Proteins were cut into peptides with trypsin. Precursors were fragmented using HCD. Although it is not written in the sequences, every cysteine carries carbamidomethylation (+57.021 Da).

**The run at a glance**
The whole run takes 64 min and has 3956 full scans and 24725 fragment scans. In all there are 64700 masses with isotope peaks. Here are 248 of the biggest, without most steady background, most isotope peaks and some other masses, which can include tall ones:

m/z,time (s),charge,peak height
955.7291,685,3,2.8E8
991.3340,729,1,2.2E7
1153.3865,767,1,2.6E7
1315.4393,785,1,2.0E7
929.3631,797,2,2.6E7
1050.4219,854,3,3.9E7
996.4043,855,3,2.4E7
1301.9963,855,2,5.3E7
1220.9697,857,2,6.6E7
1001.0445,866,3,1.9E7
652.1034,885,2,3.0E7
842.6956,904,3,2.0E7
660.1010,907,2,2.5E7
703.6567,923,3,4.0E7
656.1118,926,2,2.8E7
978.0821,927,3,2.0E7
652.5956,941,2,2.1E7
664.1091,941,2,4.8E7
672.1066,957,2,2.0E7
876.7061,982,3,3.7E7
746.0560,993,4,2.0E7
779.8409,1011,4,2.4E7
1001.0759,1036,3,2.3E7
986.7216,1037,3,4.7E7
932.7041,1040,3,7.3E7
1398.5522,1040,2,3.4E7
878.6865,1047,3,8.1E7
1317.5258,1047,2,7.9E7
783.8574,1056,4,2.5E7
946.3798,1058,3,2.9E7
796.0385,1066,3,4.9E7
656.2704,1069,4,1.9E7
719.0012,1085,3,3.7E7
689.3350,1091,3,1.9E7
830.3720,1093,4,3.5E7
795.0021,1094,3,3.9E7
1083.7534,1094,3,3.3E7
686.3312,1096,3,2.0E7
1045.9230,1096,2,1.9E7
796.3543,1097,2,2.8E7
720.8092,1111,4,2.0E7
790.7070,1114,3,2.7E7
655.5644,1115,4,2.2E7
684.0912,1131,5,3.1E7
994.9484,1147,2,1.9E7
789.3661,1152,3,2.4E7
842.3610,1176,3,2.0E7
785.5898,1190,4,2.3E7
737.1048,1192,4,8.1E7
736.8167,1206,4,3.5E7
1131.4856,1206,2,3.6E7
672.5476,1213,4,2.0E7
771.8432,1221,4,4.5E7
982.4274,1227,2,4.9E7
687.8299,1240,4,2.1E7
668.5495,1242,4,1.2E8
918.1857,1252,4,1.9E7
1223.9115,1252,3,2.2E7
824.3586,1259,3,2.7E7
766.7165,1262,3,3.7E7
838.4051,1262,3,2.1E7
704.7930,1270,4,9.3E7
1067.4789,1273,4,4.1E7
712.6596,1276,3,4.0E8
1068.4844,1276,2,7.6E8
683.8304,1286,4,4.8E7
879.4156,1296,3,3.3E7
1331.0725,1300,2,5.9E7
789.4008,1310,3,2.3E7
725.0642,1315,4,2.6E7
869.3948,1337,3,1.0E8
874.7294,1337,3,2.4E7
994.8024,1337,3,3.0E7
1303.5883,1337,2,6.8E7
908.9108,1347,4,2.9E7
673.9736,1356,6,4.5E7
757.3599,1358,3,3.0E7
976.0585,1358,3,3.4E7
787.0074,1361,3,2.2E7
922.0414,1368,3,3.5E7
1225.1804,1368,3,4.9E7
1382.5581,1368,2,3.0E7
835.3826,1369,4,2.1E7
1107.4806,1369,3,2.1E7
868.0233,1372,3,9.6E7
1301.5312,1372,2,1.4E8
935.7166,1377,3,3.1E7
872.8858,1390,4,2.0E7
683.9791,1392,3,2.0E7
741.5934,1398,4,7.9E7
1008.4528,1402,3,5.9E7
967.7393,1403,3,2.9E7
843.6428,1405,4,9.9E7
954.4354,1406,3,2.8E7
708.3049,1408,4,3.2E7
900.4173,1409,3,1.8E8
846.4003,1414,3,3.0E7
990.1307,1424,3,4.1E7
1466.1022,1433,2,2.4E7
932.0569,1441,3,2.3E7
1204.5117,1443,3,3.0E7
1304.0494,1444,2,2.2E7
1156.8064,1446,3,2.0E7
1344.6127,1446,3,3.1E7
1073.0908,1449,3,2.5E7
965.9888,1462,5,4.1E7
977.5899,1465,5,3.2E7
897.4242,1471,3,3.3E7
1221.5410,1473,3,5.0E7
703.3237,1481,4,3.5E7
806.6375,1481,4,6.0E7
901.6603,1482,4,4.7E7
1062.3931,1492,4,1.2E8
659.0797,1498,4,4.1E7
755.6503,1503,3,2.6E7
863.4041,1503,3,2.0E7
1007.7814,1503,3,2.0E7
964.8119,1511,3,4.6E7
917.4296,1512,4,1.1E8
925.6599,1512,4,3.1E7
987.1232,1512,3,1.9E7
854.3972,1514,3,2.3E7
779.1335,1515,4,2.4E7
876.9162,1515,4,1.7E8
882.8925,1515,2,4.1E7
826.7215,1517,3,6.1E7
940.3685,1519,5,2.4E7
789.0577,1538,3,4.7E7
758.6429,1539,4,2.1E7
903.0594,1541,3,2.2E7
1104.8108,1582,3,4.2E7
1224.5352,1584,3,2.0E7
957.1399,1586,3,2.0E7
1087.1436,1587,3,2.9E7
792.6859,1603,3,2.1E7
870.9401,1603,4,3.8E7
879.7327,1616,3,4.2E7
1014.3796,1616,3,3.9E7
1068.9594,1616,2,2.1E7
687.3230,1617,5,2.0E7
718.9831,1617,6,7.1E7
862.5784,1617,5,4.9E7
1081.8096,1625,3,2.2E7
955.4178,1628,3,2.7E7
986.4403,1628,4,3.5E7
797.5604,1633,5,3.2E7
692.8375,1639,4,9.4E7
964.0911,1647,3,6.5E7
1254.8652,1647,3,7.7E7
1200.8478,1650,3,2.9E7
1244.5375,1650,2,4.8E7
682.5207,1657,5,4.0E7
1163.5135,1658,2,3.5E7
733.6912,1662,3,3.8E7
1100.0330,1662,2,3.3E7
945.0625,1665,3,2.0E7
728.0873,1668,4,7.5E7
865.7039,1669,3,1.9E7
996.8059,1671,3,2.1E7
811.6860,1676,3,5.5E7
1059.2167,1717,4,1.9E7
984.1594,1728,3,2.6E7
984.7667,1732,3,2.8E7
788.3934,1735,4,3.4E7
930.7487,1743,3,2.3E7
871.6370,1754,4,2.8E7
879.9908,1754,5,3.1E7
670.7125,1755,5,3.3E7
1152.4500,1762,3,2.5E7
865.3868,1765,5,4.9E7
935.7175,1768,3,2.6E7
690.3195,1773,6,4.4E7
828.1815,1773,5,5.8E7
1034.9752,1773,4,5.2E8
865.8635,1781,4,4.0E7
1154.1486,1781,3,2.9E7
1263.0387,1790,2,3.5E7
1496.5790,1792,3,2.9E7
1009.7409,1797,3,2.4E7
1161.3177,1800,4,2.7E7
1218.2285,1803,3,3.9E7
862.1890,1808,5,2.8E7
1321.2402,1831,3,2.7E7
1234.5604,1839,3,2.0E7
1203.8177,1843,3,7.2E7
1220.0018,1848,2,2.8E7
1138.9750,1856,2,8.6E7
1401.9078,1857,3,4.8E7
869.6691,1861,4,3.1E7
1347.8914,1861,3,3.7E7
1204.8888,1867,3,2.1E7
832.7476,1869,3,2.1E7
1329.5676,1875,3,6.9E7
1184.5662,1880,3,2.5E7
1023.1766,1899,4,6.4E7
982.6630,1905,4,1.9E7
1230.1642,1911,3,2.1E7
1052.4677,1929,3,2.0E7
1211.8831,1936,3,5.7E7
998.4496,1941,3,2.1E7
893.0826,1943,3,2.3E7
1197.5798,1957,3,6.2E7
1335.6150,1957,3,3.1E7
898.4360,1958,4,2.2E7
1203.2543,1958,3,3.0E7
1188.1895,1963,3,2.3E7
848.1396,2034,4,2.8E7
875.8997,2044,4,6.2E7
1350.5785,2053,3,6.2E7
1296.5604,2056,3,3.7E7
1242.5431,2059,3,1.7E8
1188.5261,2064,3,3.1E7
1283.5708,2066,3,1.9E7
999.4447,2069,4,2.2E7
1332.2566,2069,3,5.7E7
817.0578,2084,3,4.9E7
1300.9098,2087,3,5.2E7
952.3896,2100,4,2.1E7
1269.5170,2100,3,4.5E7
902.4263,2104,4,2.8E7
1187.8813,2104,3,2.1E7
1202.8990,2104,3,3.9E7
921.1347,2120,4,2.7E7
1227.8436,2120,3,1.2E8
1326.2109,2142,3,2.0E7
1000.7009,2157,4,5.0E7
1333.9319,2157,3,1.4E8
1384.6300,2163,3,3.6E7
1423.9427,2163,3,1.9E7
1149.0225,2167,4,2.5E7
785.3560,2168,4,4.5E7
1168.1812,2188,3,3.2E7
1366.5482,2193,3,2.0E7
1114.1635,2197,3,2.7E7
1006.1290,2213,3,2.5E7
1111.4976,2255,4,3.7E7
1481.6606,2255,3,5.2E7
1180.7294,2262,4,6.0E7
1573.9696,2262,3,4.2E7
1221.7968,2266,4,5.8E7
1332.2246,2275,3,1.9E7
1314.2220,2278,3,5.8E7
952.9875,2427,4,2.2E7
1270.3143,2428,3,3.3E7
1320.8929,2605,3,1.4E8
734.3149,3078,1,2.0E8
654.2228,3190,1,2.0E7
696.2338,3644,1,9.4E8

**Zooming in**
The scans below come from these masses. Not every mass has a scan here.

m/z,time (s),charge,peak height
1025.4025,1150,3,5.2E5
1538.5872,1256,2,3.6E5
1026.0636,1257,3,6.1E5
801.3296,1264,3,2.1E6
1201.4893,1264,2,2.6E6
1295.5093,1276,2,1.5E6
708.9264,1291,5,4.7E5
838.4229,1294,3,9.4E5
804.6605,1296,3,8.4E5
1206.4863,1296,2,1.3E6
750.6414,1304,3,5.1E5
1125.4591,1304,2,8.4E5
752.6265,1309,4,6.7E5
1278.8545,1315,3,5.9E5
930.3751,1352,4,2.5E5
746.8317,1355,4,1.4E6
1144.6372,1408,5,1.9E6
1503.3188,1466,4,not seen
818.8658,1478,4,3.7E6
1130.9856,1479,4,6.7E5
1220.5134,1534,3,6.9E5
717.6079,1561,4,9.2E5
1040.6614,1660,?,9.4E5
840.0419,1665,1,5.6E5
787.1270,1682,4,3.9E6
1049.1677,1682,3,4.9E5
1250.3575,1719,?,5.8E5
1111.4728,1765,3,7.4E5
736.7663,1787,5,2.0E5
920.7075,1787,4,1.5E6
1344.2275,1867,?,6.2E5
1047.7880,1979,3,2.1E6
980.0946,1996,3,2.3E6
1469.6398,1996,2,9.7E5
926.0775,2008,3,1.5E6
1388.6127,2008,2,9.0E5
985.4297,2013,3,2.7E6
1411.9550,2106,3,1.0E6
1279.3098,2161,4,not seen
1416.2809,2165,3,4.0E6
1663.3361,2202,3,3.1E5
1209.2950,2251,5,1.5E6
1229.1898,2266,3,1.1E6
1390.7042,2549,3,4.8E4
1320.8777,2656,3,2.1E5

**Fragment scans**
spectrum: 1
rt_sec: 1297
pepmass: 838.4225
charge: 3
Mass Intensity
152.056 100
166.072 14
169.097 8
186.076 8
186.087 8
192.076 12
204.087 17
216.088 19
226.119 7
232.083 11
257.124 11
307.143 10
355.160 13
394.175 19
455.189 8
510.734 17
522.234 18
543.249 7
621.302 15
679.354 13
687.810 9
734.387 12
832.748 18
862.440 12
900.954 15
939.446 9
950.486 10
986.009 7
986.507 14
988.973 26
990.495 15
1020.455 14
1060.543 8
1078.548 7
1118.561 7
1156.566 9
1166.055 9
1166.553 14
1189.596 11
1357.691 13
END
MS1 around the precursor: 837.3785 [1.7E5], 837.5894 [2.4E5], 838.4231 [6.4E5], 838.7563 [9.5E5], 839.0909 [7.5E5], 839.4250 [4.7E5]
Top hit: AASQNAAVSNKNPAAQQQLVQSCK [0.99]
Peak identities: 307.143 is y2 +CK | 394.175 is y3 +S | 522.234 is y4 +Q | 621.302 is y5 +V | 734.387 is y6 +L | 862.440 is y7 +Q | 990.495 is y8 +Q | 1118.561 is y9 +Q | 1189.596 is y10 +A | 1357.691 is y12 +PA | 679.354 is y12^2 | 900.954 is y16^2 | 950.486 is y17^2 +V | 986.009 is y18^2 +A | 1078.548 is y20^2 +NA | 543.249 is b6 | 1156.566 is b12 | 1060.543 is b21^2 | 455.189 is b5-NH3 | 832.748 is precursor-NH3^3 | 169.097 is int PA | 186.087 is int NA | 257.124 is int QQ | 986.507 is y18^2 isotope

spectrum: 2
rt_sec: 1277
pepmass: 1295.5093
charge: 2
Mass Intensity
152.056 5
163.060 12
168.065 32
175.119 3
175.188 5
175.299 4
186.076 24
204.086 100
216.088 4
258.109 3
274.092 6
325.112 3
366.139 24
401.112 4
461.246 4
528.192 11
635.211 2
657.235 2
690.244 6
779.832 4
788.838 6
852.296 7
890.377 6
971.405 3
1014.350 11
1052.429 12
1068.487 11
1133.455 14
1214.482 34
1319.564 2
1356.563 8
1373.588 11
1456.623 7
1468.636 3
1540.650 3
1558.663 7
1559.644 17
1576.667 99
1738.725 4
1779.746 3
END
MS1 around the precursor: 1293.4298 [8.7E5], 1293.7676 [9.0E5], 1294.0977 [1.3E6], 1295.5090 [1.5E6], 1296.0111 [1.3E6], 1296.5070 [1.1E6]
Top hit: QECYAFNGTQR with an N-glycan of about 1216 Da, composition not settled [0.90]
Peak identities: 175.119 is y1 +R | 461.246 is y4 +GTQ | 258.109 is b2 +QE | 401.112 is b3-NH3 | 635.211 is b5-NH3 | 168.065 is HexNAc-2H2O | 186.076 is HexNAc-H2O | 204.086 is HexNAc | 366.139 is HexHexNAc | 528.192 is Hex2HexNAc | 788.838 is Y1^2 | 890.377 is Y2^2 | 971.405 is Y3^2 | 1052.429 is Y4^2 | 1133.455 is Y5^2 | 1373.588 is Y0 | 1576.667 is Y1 | 1779.746 is Y2

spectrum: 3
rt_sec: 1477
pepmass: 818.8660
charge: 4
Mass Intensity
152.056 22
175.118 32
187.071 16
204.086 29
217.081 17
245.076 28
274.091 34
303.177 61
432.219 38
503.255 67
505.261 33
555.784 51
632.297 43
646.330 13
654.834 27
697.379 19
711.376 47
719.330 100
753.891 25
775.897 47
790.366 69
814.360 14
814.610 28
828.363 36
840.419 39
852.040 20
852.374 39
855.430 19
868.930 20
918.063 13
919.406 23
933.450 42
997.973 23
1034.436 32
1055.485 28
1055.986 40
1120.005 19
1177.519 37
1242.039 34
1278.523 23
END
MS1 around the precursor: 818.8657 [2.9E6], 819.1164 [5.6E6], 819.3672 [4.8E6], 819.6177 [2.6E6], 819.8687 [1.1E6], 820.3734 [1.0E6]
Top hit: RRPGASPTGETPTIEEGEEDEDEASEAEGAR [0.99]
Peak identities: 175.118 is y1 +R | 303.177 is y3 +GA | 432.219 is y4 +E | 503.255 is y5 +A | 632.297 is y6 +E | 719.330 is y7 +S | 790.366 is y8 +A | 919.406 is y9 +E | 1034.436 is y10 +D | 505.261 is b10^2 | 555.784 is b11^2 +T | 654.834 is b13^2 +PT | 711.376 is b14^2 +I | 775.897 is b15^2 +E | 840.419 is b16^2 +E | 868.930 is b17^2 +G | 933.450 is b18^2 +E | 997.973 is b19^2 +E | 1055.485 is b20^2 +D | 1120.005 is b21^2 +E | 1177.519 is b22^2 +D | 1242.039 is b23^2 +E | 828.363 is b23^3 | 852.040 is b24^3 +A | 814.360 is precursor-H2O^4 | 814.610 is precursor-NH3^4 | 187.071 is int GE | 217.081 is int SE | 245.076 is int ED | 852.374 is b24^3 isotope | 1055.986 is b20^2 isotope

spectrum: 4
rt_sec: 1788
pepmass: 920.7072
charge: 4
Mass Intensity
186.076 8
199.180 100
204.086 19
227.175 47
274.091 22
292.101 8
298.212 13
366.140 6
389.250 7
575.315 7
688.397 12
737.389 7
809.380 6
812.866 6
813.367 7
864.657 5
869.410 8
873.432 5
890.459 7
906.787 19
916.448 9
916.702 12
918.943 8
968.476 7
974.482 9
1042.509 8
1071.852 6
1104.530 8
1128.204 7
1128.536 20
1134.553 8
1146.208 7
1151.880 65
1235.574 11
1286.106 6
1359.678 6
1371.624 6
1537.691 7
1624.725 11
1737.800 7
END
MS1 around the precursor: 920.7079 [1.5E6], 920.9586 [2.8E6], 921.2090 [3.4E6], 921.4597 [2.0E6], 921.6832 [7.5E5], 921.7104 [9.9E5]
Top hit: LIAASSRPNQASSEGQFVVLSSSQSEESDLGEGGKK [0.90]
Peak identities: 389.250 is y4 | 575.315 is y6 +GE | 688.397 is y7 +L | 890.459 is y9 +SD | 1235.574 is y12 +SEE | 1537.691 is y15 +SSQ | 1624.725 is y16 +S | 812.866 is y16^2 | 1737.800 is y17 +L | 869.410 is y17^2 | 918.943 is y18^2 +V | 968.476 is y19^2 +V | 1134.553 is y22^2 +GQF | 1286.106 is y25^2 +SSE | 1104.530 is y32^3 | 1128.204 is y33^3 +A | 1151.880 is y34^3 +A | 227.175 is b2 +LI | 298.212 is b3 +A | 873.432 is y9-NH3 | 199.180 is a2 | 916.448 is precursor-NH3^4 | 813.367 is y16^2 isotope | 916.702 is precursor-NH3^4 isotope | 1128.536 is y33^3 isotope

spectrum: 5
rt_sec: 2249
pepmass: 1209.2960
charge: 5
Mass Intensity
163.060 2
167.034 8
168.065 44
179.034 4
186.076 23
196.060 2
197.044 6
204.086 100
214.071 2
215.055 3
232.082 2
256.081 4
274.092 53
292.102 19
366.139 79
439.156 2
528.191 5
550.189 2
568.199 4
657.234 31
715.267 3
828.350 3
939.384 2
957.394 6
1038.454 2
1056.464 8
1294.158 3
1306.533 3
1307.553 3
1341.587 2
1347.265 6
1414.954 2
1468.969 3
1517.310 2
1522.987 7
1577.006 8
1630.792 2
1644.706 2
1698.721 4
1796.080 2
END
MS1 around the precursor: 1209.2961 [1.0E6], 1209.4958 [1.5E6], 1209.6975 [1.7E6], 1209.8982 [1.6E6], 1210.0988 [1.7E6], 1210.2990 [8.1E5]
Top hit: no peptide assigned

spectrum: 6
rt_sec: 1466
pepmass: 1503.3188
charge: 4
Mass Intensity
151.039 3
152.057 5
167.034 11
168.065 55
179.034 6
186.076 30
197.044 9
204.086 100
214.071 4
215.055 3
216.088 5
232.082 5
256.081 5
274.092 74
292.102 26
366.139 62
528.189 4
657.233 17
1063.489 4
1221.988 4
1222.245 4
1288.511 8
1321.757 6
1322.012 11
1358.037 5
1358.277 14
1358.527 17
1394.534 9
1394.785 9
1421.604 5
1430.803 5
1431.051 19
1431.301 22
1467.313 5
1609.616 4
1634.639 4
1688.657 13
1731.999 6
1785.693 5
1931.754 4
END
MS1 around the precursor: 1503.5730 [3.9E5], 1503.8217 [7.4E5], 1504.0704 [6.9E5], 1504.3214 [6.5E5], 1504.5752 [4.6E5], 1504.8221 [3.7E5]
Top hit: no peptide assigned

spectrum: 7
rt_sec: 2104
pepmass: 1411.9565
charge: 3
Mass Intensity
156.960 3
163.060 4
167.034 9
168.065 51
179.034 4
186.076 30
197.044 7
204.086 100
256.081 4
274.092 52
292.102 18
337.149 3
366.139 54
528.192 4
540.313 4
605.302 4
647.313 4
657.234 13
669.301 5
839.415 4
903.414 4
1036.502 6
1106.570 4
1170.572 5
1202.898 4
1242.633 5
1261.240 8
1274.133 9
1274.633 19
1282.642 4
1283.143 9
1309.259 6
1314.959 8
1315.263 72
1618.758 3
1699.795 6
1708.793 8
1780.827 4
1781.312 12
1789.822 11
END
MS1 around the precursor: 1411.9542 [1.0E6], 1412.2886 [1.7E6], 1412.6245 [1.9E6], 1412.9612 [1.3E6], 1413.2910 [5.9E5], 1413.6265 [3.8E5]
Top hit: unidentified

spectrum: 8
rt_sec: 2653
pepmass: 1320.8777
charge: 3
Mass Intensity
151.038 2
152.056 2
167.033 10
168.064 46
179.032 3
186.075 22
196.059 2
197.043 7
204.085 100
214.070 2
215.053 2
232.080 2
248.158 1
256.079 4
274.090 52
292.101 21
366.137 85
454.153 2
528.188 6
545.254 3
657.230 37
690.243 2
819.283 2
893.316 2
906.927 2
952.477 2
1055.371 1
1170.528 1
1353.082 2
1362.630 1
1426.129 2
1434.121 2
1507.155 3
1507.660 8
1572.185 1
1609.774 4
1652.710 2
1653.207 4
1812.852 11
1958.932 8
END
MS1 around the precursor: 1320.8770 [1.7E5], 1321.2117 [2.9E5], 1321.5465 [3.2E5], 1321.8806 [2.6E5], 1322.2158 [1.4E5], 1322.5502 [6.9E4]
Top hit: unknown

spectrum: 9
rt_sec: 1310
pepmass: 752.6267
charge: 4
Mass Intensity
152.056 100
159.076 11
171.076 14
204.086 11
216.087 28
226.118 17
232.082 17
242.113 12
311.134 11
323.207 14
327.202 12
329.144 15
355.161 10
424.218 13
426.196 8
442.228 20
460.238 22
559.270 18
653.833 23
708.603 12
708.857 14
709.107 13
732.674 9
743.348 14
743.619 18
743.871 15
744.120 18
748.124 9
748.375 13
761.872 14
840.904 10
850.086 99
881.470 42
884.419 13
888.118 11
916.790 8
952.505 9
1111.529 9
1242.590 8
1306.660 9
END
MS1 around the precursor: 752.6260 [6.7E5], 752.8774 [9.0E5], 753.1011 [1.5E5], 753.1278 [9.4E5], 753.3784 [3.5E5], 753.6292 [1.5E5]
Top hit: ASTSLPTKPTQGASSASEPQEAPPKPAEDK [0.90]
Peak identities: 559.270 is y5 | 881.470 is y8 +PPK | 952.505 is y9 +A | 1306.660 is y12 +PQE | 653.833 is y12^2 | 761.872 is y14^2 +SE | 840.904 is y16^2 +SA | 884.419 is y17^2 +S | 1111.529 is y22^2 | 850.086 is y25^3 +PTK | 916.790 is y27^3 +SL | 159.076 is b2 +AS | 460.238 is b5 +TSL | 242.113 is b3-H2O | 329.144 is b4-H2O | 442.228 is b5-H2O | 748.124 is precursor-H2O^4 | 226.118 is int PQ | 323.207 is int PPK | 327.202 is int PTK | 355.161 is int EPQ | 426.196 is int PQEA | 748.375 is precursor-H2O^4 isotope

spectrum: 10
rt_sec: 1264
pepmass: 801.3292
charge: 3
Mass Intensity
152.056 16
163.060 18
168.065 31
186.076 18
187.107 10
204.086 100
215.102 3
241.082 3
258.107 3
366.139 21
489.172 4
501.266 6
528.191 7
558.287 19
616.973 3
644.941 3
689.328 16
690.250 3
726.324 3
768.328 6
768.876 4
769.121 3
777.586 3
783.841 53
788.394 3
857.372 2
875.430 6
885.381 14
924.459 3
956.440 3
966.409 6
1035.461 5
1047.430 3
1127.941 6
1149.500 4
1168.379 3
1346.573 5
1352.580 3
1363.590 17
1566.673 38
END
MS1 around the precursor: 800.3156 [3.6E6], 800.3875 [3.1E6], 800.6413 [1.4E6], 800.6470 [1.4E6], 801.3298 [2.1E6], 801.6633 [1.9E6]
Top hit: DVNCSVMGPQEK, glycosylated (about 1038 Da of glycan, composition uncertain) [0.90]
Peak identities: 501.266 is y4 | 558.287 is y5 +G | 689.328 is y6 +M | 788.394 is y7 +V | 875.430 is y8 +S | 1035.461 is y9 +C | 1149.500 is y10 +N | 215.102 is b2 +DV | 489.172 is b4 +NC | 187.107 is a2 | 168.065 is HexNAc-2H2O | 186.076 is HexNAc-H2O | 204.086 is HexNAc | 366.139 is HexHexNAc | 528.191 is Hex2HexNAc | 783.841 is Y1^2 | 885.381 is Y2^2 | 966.409 is Y3^2 | 1047.430 is Y4^2 | 1363.590 is Y0 | 1566.673 is Y1 | 258.107 is int QE

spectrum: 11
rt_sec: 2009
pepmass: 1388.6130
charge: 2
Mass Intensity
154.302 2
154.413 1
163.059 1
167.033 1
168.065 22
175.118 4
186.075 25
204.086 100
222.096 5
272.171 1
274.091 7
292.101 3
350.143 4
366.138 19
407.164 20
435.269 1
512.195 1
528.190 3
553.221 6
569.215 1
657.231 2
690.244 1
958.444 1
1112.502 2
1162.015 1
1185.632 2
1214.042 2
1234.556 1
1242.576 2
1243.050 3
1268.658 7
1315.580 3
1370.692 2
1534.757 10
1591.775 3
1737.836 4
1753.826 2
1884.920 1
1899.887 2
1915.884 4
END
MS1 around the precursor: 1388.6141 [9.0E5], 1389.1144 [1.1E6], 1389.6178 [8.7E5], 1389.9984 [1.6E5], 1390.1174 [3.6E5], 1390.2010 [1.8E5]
Top hit: SYNVTSVLFR carrying about 1591 Da of N-glycan of unsettled composition [0.90]
Peak identities: 175.118 is y1 +R | 435.269 is y3 +LF | 168.065 is HexNAc-2H2O | 186.075 is HexNAc-H2O | 204.086 is HexNAc | 366.138 is HexHexNAc | 512.195 is HexHexNAcFuc | 528.190 is Hex2HexNAc | 958.444 is Y4^2 | 1185.632 is Y0 | 1534.757 is Y1+Fuc | 1591.775 is Y2 | 1737.836 is Y2+Fuc | 1753.826 is Y3 | 1915.884 is Y4

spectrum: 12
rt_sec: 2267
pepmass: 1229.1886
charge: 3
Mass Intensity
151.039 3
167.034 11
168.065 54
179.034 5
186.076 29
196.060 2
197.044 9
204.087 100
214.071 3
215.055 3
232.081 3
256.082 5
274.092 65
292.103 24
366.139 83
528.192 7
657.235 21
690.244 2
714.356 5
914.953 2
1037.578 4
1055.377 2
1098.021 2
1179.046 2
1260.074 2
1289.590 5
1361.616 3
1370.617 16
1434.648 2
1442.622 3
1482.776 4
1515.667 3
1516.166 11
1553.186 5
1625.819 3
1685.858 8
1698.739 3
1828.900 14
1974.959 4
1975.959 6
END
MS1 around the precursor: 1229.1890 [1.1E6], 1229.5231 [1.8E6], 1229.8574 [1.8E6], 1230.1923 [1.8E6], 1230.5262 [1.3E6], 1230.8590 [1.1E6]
Top hit: no peptide assigned

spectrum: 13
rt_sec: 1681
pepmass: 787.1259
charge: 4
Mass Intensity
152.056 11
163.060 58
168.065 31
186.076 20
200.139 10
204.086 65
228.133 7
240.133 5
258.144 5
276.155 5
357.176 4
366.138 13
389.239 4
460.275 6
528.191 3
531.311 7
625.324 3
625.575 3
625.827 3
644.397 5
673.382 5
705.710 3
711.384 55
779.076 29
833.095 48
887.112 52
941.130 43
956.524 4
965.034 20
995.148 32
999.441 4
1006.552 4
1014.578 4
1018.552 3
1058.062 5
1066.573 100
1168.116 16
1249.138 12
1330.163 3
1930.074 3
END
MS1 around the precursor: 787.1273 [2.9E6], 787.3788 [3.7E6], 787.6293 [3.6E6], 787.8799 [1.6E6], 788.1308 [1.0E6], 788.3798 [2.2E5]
Top hit: NLEKN[Glycan:HexNAc2Hex5]STKQEILAALEK [0.90]
Peak identities: 276.155 is y2 +EK | 389.239 is y3 +L | 460.275 is y4 +A | 531.311 is y5 +A | 644.397 is y6 +L | 1014.578 is y9 +QEI | 228.133 is b2 +NL | 357.176 is b3 +E | 258.144 is y2-H2O | 200.139 is a2 | 168.065 is HexNAc-2H2O | 186.076 is HexNAc-H2O | 204.086 is HexNAc | 366.138 is HexHexNAc | 528.191 is Hex2HexNAc | 711.384 is Y1^3 | 779.076 is Y2^3 | 833.095 is Y3^3 | 887.112 is Y4^3 | 941.130 is Y5^3 | 965.034 is Y0^2 | 1066.573 is Y1^2 | 1168.116 is Y2^2 | 1249.138 is Y3^2 | 1330.163 is Y4^2

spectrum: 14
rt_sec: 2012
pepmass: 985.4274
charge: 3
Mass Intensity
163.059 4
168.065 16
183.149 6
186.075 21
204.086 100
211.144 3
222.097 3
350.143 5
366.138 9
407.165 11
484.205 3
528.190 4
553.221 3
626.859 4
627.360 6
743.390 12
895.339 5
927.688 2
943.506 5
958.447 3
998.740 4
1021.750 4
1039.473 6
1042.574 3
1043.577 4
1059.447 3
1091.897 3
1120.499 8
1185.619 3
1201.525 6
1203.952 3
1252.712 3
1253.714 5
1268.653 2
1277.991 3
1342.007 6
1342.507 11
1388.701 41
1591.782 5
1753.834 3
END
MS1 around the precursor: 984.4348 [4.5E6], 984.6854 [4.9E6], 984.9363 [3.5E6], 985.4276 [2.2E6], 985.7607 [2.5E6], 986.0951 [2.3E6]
Top hit: unassigned

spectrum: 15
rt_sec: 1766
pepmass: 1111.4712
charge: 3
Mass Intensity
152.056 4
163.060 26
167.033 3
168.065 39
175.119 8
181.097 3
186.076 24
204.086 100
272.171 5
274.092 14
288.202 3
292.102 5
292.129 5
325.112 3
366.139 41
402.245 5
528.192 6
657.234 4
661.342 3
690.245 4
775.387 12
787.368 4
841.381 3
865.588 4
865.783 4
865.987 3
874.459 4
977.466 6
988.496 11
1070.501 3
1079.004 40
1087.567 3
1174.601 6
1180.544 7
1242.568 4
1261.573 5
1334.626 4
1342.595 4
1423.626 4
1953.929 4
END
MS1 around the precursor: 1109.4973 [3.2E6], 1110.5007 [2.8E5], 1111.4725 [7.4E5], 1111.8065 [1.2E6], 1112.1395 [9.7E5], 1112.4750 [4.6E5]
Top hit: YQTLNCSVNVNCVNIR with an N-glycan of about 1378 Da, composition not settled [0.90]
Peak identities: 175.119 is y1 +R | 288.202 is y2 +I | 402.245 is y3 +N | 661.342 is y5 +CV | 775.387 is y6 +N | 874.459 is y7 +V | 988.496 is y8 +N | 1087.567 is y9 +V | 1174.601 is y10 +S | 1334.626 is y11 +C | 292.129 is b2 +YQ | 168.065 is HexNAc-2H2O | 186.076 is HexNAc-H2O | 204.086 is HexNAc | 366.139 is HexHexNAc | 528.192 is Hex2HexNAc | 787.368 is Y2^3 | 841.381 is Y3^3 | 977.466 is Y0^2 | 1079.004 is Y1^2 | 1180.544 is Y2^2 | 1261.573 is Y3^2 | 1342.595 is Y4^2 | 1423.626 is Y5^2 | 1953.929 is Y0

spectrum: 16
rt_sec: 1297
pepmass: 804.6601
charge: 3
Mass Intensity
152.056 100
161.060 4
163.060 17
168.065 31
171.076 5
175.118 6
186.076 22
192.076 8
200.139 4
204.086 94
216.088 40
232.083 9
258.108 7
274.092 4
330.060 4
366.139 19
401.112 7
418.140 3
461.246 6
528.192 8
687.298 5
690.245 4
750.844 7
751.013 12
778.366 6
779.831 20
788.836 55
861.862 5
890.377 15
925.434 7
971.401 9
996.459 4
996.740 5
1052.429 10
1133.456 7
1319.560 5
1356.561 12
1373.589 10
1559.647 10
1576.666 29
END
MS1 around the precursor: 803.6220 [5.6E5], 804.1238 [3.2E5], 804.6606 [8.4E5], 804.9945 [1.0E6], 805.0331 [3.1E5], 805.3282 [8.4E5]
Top hit: QECYAFNGTQR carrying about 1038 Da of N-glycan of unsettled composition [0.90]
Peak identities: 175.118 is y1 +R | 461.246 is y4 +GTQ | 258.108 is b2 +QE | 418.140 is b3 +C | 401.112 is b3-NH3 | 168.065 is HexNAc-2H2O | 186.076 is HexNAc-H2O | 204.086 is HexNAc | 366.139 is HexHexNAc | 528.192 is Hex2HexNAc | 687.298 is Y0^2 | 788.836 is Y1^2 | 861.862 is Y1+Fuc^2 | 890.377 is Y2^2 | 971.401 is Y3^2 | 1052.429 is Y4^2 | 1133.456 is Y5^2 | 1373.589 is Y0 | 1576.666 is Y1

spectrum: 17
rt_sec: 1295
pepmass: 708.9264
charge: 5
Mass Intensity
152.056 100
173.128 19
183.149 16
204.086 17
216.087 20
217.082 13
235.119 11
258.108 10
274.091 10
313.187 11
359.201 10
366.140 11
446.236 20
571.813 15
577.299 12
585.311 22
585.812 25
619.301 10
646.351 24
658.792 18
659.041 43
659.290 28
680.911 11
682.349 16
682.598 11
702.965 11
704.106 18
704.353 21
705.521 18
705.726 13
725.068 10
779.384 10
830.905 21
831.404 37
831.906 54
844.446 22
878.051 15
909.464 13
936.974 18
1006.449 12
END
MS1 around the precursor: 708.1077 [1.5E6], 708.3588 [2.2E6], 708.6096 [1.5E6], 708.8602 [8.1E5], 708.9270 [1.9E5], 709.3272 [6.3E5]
Top hit: AAPHKAEGLEEADTGASGCHSHPEEQPTSISPSR [0.60]
Peak identities: 359.201 is y3 +PSR | 446.236 is y4 +S | 646.351 is y6 +SI | 844.446 is y8 +PT | 705.521 is precursor-NH3^5 | 705.726 is precursor-NH3^5 isotope

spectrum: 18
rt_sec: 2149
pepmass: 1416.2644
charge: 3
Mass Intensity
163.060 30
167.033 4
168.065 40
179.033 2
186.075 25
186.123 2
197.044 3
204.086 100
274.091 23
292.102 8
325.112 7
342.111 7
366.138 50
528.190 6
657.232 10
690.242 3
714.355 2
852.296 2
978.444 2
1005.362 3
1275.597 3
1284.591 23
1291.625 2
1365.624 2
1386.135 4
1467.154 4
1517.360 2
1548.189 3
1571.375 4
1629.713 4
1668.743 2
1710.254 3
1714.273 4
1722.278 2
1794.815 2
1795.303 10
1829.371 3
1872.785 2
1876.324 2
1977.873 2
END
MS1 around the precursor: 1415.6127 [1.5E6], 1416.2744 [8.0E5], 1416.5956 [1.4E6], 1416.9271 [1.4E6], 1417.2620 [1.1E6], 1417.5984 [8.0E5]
Top hit: unknown

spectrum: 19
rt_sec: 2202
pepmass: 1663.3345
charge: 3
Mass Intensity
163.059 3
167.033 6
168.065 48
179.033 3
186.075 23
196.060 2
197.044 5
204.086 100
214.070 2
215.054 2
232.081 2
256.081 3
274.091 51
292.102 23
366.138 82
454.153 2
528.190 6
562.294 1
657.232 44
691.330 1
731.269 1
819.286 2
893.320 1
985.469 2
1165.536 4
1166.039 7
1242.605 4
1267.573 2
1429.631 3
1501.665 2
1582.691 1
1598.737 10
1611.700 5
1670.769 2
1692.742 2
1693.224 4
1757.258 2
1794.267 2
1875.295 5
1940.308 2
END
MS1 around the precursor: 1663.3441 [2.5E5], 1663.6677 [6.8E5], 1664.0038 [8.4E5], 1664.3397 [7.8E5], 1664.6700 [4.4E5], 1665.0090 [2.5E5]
Top hit: no reliable match

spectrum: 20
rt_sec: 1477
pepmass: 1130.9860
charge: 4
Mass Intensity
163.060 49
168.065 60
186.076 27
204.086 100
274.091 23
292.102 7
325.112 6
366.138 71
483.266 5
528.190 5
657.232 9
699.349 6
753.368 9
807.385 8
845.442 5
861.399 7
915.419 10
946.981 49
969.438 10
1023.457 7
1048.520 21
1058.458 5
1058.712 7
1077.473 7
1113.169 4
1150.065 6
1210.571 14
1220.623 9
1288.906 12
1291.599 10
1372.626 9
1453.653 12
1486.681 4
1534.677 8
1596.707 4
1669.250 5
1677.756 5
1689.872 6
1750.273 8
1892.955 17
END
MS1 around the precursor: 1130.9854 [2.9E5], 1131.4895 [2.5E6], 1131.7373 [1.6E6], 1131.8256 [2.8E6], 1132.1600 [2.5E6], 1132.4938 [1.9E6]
Top hit: no peptide assigned

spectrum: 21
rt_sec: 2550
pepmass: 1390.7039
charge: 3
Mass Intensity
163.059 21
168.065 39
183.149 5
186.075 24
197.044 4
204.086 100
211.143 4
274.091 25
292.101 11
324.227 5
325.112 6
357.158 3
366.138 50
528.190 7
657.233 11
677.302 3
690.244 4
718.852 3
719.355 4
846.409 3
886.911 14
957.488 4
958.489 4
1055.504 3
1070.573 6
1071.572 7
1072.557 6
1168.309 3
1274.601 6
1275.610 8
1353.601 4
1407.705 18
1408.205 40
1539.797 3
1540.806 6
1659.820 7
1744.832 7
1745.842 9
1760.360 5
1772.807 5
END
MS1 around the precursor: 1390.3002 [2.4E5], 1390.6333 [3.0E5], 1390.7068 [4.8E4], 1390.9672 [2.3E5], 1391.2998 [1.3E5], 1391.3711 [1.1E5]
Top hit: DTPILLEAPTGLAEGSSLHTPLALPPPQPPQPSCSPCAPR [0.60]
Peak identities: 1353.601 is y12 | 677.302 is y12^2 | 1772.807 is y16 | 886.911 is y16^2

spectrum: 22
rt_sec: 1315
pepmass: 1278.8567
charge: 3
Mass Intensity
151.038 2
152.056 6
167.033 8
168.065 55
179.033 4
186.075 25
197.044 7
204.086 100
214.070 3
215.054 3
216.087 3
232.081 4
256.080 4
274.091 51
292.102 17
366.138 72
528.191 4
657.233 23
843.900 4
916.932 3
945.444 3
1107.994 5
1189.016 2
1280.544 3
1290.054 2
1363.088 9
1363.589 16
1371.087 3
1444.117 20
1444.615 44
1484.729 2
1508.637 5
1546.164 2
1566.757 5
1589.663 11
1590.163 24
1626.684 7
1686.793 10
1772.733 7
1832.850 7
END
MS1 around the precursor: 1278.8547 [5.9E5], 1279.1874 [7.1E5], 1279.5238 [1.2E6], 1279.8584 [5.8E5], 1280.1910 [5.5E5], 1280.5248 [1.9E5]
Top hit: unknown

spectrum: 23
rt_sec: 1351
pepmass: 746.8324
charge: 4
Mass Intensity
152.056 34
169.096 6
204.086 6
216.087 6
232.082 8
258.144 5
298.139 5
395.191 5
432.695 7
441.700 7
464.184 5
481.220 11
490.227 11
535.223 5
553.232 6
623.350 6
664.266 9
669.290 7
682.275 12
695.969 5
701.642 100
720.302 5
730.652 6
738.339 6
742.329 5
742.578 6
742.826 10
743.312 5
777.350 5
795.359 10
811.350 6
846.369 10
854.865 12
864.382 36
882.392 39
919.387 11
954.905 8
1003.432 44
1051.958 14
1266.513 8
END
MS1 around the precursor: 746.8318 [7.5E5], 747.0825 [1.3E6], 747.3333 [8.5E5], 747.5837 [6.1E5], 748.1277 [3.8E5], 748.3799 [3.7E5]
Top hit: EQSHAEISPPAESGQAVEECKEEGEEK [0.90]
Peak identities: 720.302 is y6 | 1266.513 is y10 | 811.350 is y14^2 | 854.865 is y15^2 +S | 919.387 is y16^2 +E | 954.905 is y17^2 +A | 1003.432 is y18^2 +P | 669.290 is y18^3 | 1051.958 is y19^2 +P | 701.642 is y19^3 | 730.652 is y20^3 +S | 553.232 is b5 | 682.275 is b6 +E | 795.359 is b7 +I | 882.392 is b8 +S | 441.700 is b8^2 | 490.227 is b9^2 +P | 258.144 is y2-H2O | 464.184 is b4-H2O | 535.223 is b5-H2O | 664.266 is b6-H2O | 777.350 is b7-H2O | 864.382 is b8-H2O | 432.695 is b8-H2O^2 | 481.220 is b9-H2O^2 | 742.329 is precursor-H2O^4 | 742.578 is precursor-NH3^4 | 169.096 is int PA | 298.139 is int PAE | 395.191 is int PPAE | 742.826 is precursor-NH3^4 isotope

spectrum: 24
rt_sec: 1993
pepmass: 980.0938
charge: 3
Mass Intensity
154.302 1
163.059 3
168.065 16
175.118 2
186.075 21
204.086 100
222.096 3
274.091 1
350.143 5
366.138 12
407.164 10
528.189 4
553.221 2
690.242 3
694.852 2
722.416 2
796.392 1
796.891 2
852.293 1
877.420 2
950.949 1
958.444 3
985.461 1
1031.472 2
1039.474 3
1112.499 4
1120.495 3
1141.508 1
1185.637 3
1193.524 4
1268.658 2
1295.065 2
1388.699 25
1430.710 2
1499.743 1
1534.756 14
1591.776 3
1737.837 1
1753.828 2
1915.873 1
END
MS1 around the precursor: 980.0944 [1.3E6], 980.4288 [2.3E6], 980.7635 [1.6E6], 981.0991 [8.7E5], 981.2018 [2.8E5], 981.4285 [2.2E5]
Top hit: SYNVTSVLFR, glycosylated (about 1753 Da of glycan, composition uncertain) [0.90]
Peak identities: 175.118 is y1 +R | 722.416 is y6 | 168.065 is HexNAc-2H2O | 186.075 is HexNAc-H2O | 204.086 is HexNAc | 366.138 is HexHexNAc | 528.189 is Hex2HexNAc | 694.852 is Y1^2 | 796.392 is Y2^2 | 877.420 is Y3^2 | 958.444 is Y4^2 | 1039.474 is Y5^2 | 1185.637 is Y0 | 1388.699 is Y1 | 1534.756 is Y1+Fuc | 1591.776 is Y2 | 1737.837 is Y2+Fuc | 1753.828 is Y3 | 1915.873 is Y4 | 796.891 is Y2^2 isotope

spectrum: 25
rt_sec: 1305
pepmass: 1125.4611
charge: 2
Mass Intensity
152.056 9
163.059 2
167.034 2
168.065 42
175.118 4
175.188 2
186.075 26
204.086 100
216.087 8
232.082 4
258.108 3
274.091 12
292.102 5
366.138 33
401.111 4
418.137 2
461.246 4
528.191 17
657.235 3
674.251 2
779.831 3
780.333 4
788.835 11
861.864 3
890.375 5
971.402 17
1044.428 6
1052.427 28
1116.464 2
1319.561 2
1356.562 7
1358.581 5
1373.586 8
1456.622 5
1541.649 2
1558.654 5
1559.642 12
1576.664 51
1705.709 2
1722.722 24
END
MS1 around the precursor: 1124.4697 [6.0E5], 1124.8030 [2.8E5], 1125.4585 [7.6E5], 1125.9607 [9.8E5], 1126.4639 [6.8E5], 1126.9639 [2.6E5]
Top hit: QECYAFNGTQR with an N-glycan of about 876 Da, composition not settled [0.90]
Peak identities: 175.118 is y1 +R | 461.246 is y4 +GTQ | 258.108 is b2 +QE | 418.137 is b3 +C | 401.111 is b3-NH3 | 168.065 is HexNAc-2H2O | 186.075 is HexNAc-H2O | 204.086 is HexNAc | 366.138 is HexHexNAc | 528.191 is Hex2HexNAc | 788.835 is Y1^2 | 861.864 is Y1+Fuc^2 | 890.375 is Y2^2 | 971.402 is Y3^2 | 1052.427 is Y4^2 | 1373.586 is Y0 | 1576.664 is Y1 | 1722.722 is Y1+Fuc

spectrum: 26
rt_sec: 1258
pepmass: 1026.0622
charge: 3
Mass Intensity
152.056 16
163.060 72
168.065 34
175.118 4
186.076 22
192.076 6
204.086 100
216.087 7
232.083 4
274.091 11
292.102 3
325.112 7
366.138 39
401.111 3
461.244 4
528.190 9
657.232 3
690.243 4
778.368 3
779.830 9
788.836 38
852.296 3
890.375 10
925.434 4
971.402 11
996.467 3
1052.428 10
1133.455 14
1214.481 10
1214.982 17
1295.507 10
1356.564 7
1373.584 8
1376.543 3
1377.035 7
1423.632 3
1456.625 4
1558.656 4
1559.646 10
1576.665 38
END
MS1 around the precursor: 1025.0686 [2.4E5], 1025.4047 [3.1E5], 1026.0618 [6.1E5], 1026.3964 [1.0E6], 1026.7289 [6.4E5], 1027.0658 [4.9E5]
Top hit: QECYAFNGTQR with an N-glycan of about 1703 Da, composition not settled [0.90]
Peak identities: 175.118 is y1 +R | 461.244 is y4 +GTQ | 401.111 is b3-NH3 | 168.065 is HexNAc-2H2O | 186.076 is HexNAc-H2O | 204.086 is HexNAc | 366.138 is HexHexNAc | 528.190 is Hex2HexNAc | 788.836 is Y1^2 | 890.375 is Y2^2 | 971.402 is Y3^2 | 1052.428 is Y4^2 | 1133.455 is Y5^2 | 1373.584 is Y0 | 1576.665 is Y1

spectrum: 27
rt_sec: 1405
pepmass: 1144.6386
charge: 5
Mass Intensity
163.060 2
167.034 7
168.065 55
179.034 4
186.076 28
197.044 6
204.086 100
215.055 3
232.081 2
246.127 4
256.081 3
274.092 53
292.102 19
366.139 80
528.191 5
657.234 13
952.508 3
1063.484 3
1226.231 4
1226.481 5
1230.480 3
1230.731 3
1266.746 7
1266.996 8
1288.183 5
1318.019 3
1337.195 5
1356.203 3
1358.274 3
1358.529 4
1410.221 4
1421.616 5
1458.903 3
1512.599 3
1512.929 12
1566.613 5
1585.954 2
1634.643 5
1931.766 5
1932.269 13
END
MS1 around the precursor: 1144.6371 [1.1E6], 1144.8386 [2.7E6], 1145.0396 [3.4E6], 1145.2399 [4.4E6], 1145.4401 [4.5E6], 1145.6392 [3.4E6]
Top hit: unidentified

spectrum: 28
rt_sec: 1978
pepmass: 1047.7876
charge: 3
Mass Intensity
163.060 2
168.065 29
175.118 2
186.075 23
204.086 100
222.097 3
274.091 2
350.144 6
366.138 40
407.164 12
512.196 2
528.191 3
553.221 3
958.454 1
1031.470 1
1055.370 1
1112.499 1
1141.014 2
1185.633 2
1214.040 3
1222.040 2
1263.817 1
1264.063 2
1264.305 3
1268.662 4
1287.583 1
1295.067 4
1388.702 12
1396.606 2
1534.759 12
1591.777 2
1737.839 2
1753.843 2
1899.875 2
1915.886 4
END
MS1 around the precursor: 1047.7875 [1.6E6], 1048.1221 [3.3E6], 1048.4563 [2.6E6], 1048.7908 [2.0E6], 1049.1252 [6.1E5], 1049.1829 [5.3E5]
Top hit: no reliable match

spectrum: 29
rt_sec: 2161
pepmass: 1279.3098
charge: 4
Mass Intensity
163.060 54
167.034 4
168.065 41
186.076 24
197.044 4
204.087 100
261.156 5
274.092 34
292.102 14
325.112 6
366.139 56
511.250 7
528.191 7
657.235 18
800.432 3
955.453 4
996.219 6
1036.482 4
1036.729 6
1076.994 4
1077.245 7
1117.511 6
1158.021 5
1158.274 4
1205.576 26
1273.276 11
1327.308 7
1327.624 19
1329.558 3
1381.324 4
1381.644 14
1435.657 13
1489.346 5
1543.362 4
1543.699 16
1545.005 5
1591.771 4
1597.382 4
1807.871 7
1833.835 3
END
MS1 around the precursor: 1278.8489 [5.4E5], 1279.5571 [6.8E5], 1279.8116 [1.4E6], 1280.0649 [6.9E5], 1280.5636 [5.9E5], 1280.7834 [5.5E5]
Top hit: not identified

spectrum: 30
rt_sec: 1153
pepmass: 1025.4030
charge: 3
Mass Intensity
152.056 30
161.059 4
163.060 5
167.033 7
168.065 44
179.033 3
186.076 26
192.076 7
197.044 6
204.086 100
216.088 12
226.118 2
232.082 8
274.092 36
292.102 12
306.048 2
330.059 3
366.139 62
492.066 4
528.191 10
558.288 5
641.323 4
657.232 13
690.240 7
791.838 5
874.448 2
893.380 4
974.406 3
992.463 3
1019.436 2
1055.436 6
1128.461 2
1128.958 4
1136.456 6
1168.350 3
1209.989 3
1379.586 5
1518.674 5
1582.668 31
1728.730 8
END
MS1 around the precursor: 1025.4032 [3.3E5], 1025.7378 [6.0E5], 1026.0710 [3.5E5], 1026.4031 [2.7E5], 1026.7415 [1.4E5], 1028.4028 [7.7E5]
Top hit: no reliable match

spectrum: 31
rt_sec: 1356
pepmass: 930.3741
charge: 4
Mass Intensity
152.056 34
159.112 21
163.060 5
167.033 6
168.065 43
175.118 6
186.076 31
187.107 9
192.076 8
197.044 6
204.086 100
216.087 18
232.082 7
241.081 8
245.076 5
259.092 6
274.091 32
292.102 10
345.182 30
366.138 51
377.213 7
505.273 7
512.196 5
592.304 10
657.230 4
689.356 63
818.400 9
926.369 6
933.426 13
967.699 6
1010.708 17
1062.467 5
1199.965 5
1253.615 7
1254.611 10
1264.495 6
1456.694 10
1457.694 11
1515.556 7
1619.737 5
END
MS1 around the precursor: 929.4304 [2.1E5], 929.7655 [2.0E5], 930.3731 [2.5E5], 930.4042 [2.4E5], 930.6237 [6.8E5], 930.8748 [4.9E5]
Top hit: SVS[Phospho]DPVEDKKEQESDEEEEEEEEDEPSGATTR [0.40]; SVSDPVEDKKEQES[Phospho]DEEEEEEEEDEPSGATTR [0.35]
The site of the modification is ambiguous.
Peak identities for the leading candidate: 175.118 is y1 +R | 377.213 is y3 +TT | 505.273 is y5 +GA | 592.304 is y6 +S | 689.356 is y7 +P | 345.182 is y7^2 | 818.400 is y8 +E | 933.426 is y9 +D | 1062.467 is y10 +E | 187.107 is b2 +SV | 1199.965 is b20^2 | 1264.495 is b21^2 +E | 967.699 is b24^3 +EED | 1515.556 is b25^2 +E | 1010.708 is b25^3 | 159.112 is a2

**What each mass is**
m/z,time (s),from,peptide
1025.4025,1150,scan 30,unknown
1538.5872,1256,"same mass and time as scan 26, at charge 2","QECYAFNGTQR with an N-glycan of about 1703 Da, composition not settled"
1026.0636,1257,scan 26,QECYAFNGTQR plus an N-glycan near 1703 Da; its composition is open
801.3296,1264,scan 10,DVNCSVMGPQEK plus an N-glycan near 1038 Da; its composition is open
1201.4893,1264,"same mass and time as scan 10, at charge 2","DVNCSVMGPQEK, glycosylated (about 1038 Da of glycan, composition uncertain)"
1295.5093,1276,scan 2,"QECYAFNGTQR with an N-glycan of about 1216 Da, composition not settled"
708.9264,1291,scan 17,AAPHKAEGLEEADTGASGCHSHPEEQPTSISPSR (uncertain)
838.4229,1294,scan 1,AASQNAAVSNKNPAAQQQLVQSCK
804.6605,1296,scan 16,"QECYAFNGTQR, glycosylated (about 1038 Da of glycan, composition uncertain)"
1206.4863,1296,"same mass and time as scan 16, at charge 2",QECYAFNGTQR carrying about 1038 Da of N-glycan of unsettled composition
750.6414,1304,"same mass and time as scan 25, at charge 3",QECYAFNGTQR carrying about 876 Da of N-glycan of unsettled composition
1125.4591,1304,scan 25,"QECYAFNGTQR, glycosylated (about 876 Da of glycan, composition uncertain)"
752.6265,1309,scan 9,ASTSLPTKPTQGASSASEPQEAPPKPAEDK
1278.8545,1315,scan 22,unknown
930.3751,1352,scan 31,SVS[Phospho]DPVEDKKEQESDEEEEEEEEDEPSGATTR (only a guess)
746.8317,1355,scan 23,EQSHAEISPPAESGQAVEECKEEGEEK
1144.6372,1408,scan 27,unknown
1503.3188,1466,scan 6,unknown
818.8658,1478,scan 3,RRPGASPTGETPTIEEGEEDEDEASEAEGAR
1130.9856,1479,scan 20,unknown
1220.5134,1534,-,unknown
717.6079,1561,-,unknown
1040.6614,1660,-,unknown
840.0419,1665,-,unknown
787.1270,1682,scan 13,NLEKN[Glycan:HexNAc2Hex5]STKQEILAALEK
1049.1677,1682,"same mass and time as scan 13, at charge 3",NLEKN[Glycan:HexNAc2Hex5]STKQEILAALEK
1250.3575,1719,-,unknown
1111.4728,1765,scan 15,YQTLNCSVNVNCVNIR plus an N-glycan near 1378 Da; its composition is open
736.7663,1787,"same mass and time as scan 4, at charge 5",LIAASSRPNQASSEGQFVVLSSSQSEESDLGEGGKK
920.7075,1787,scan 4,LIAASSRPNQASSEGQFVVLSSSQSEESDLGEGGKK
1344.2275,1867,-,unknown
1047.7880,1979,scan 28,unknown
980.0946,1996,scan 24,SYNVTSVLFR carrying about 1753 Da of N-glycan of unsettled composition
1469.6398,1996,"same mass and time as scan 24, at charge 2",SYNVTSVLFR carrying about 1753 Da of N-glycan of unsettled composition
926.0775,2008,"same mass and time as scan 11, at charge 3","SYNVTSVLFR with an N-glycan of about 1591 Da, composition not settled"
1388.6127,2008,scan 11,SYNVTSVLFR carrying about 1591 Da of N-glycan of unsettled composition
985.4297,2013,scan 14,unknown
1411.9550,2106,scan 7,unknown
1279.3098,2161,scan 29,unknown
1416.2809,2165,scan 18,unknown
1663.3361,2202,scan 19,unknown
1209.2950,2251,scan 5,unknown
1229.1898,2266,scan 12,unknown
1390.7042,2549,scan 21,DTPILLEAPTGLAEGSSLHTPLALPPPQPPQPSCSPCAPR (uncertain)
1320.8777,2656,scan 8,unknown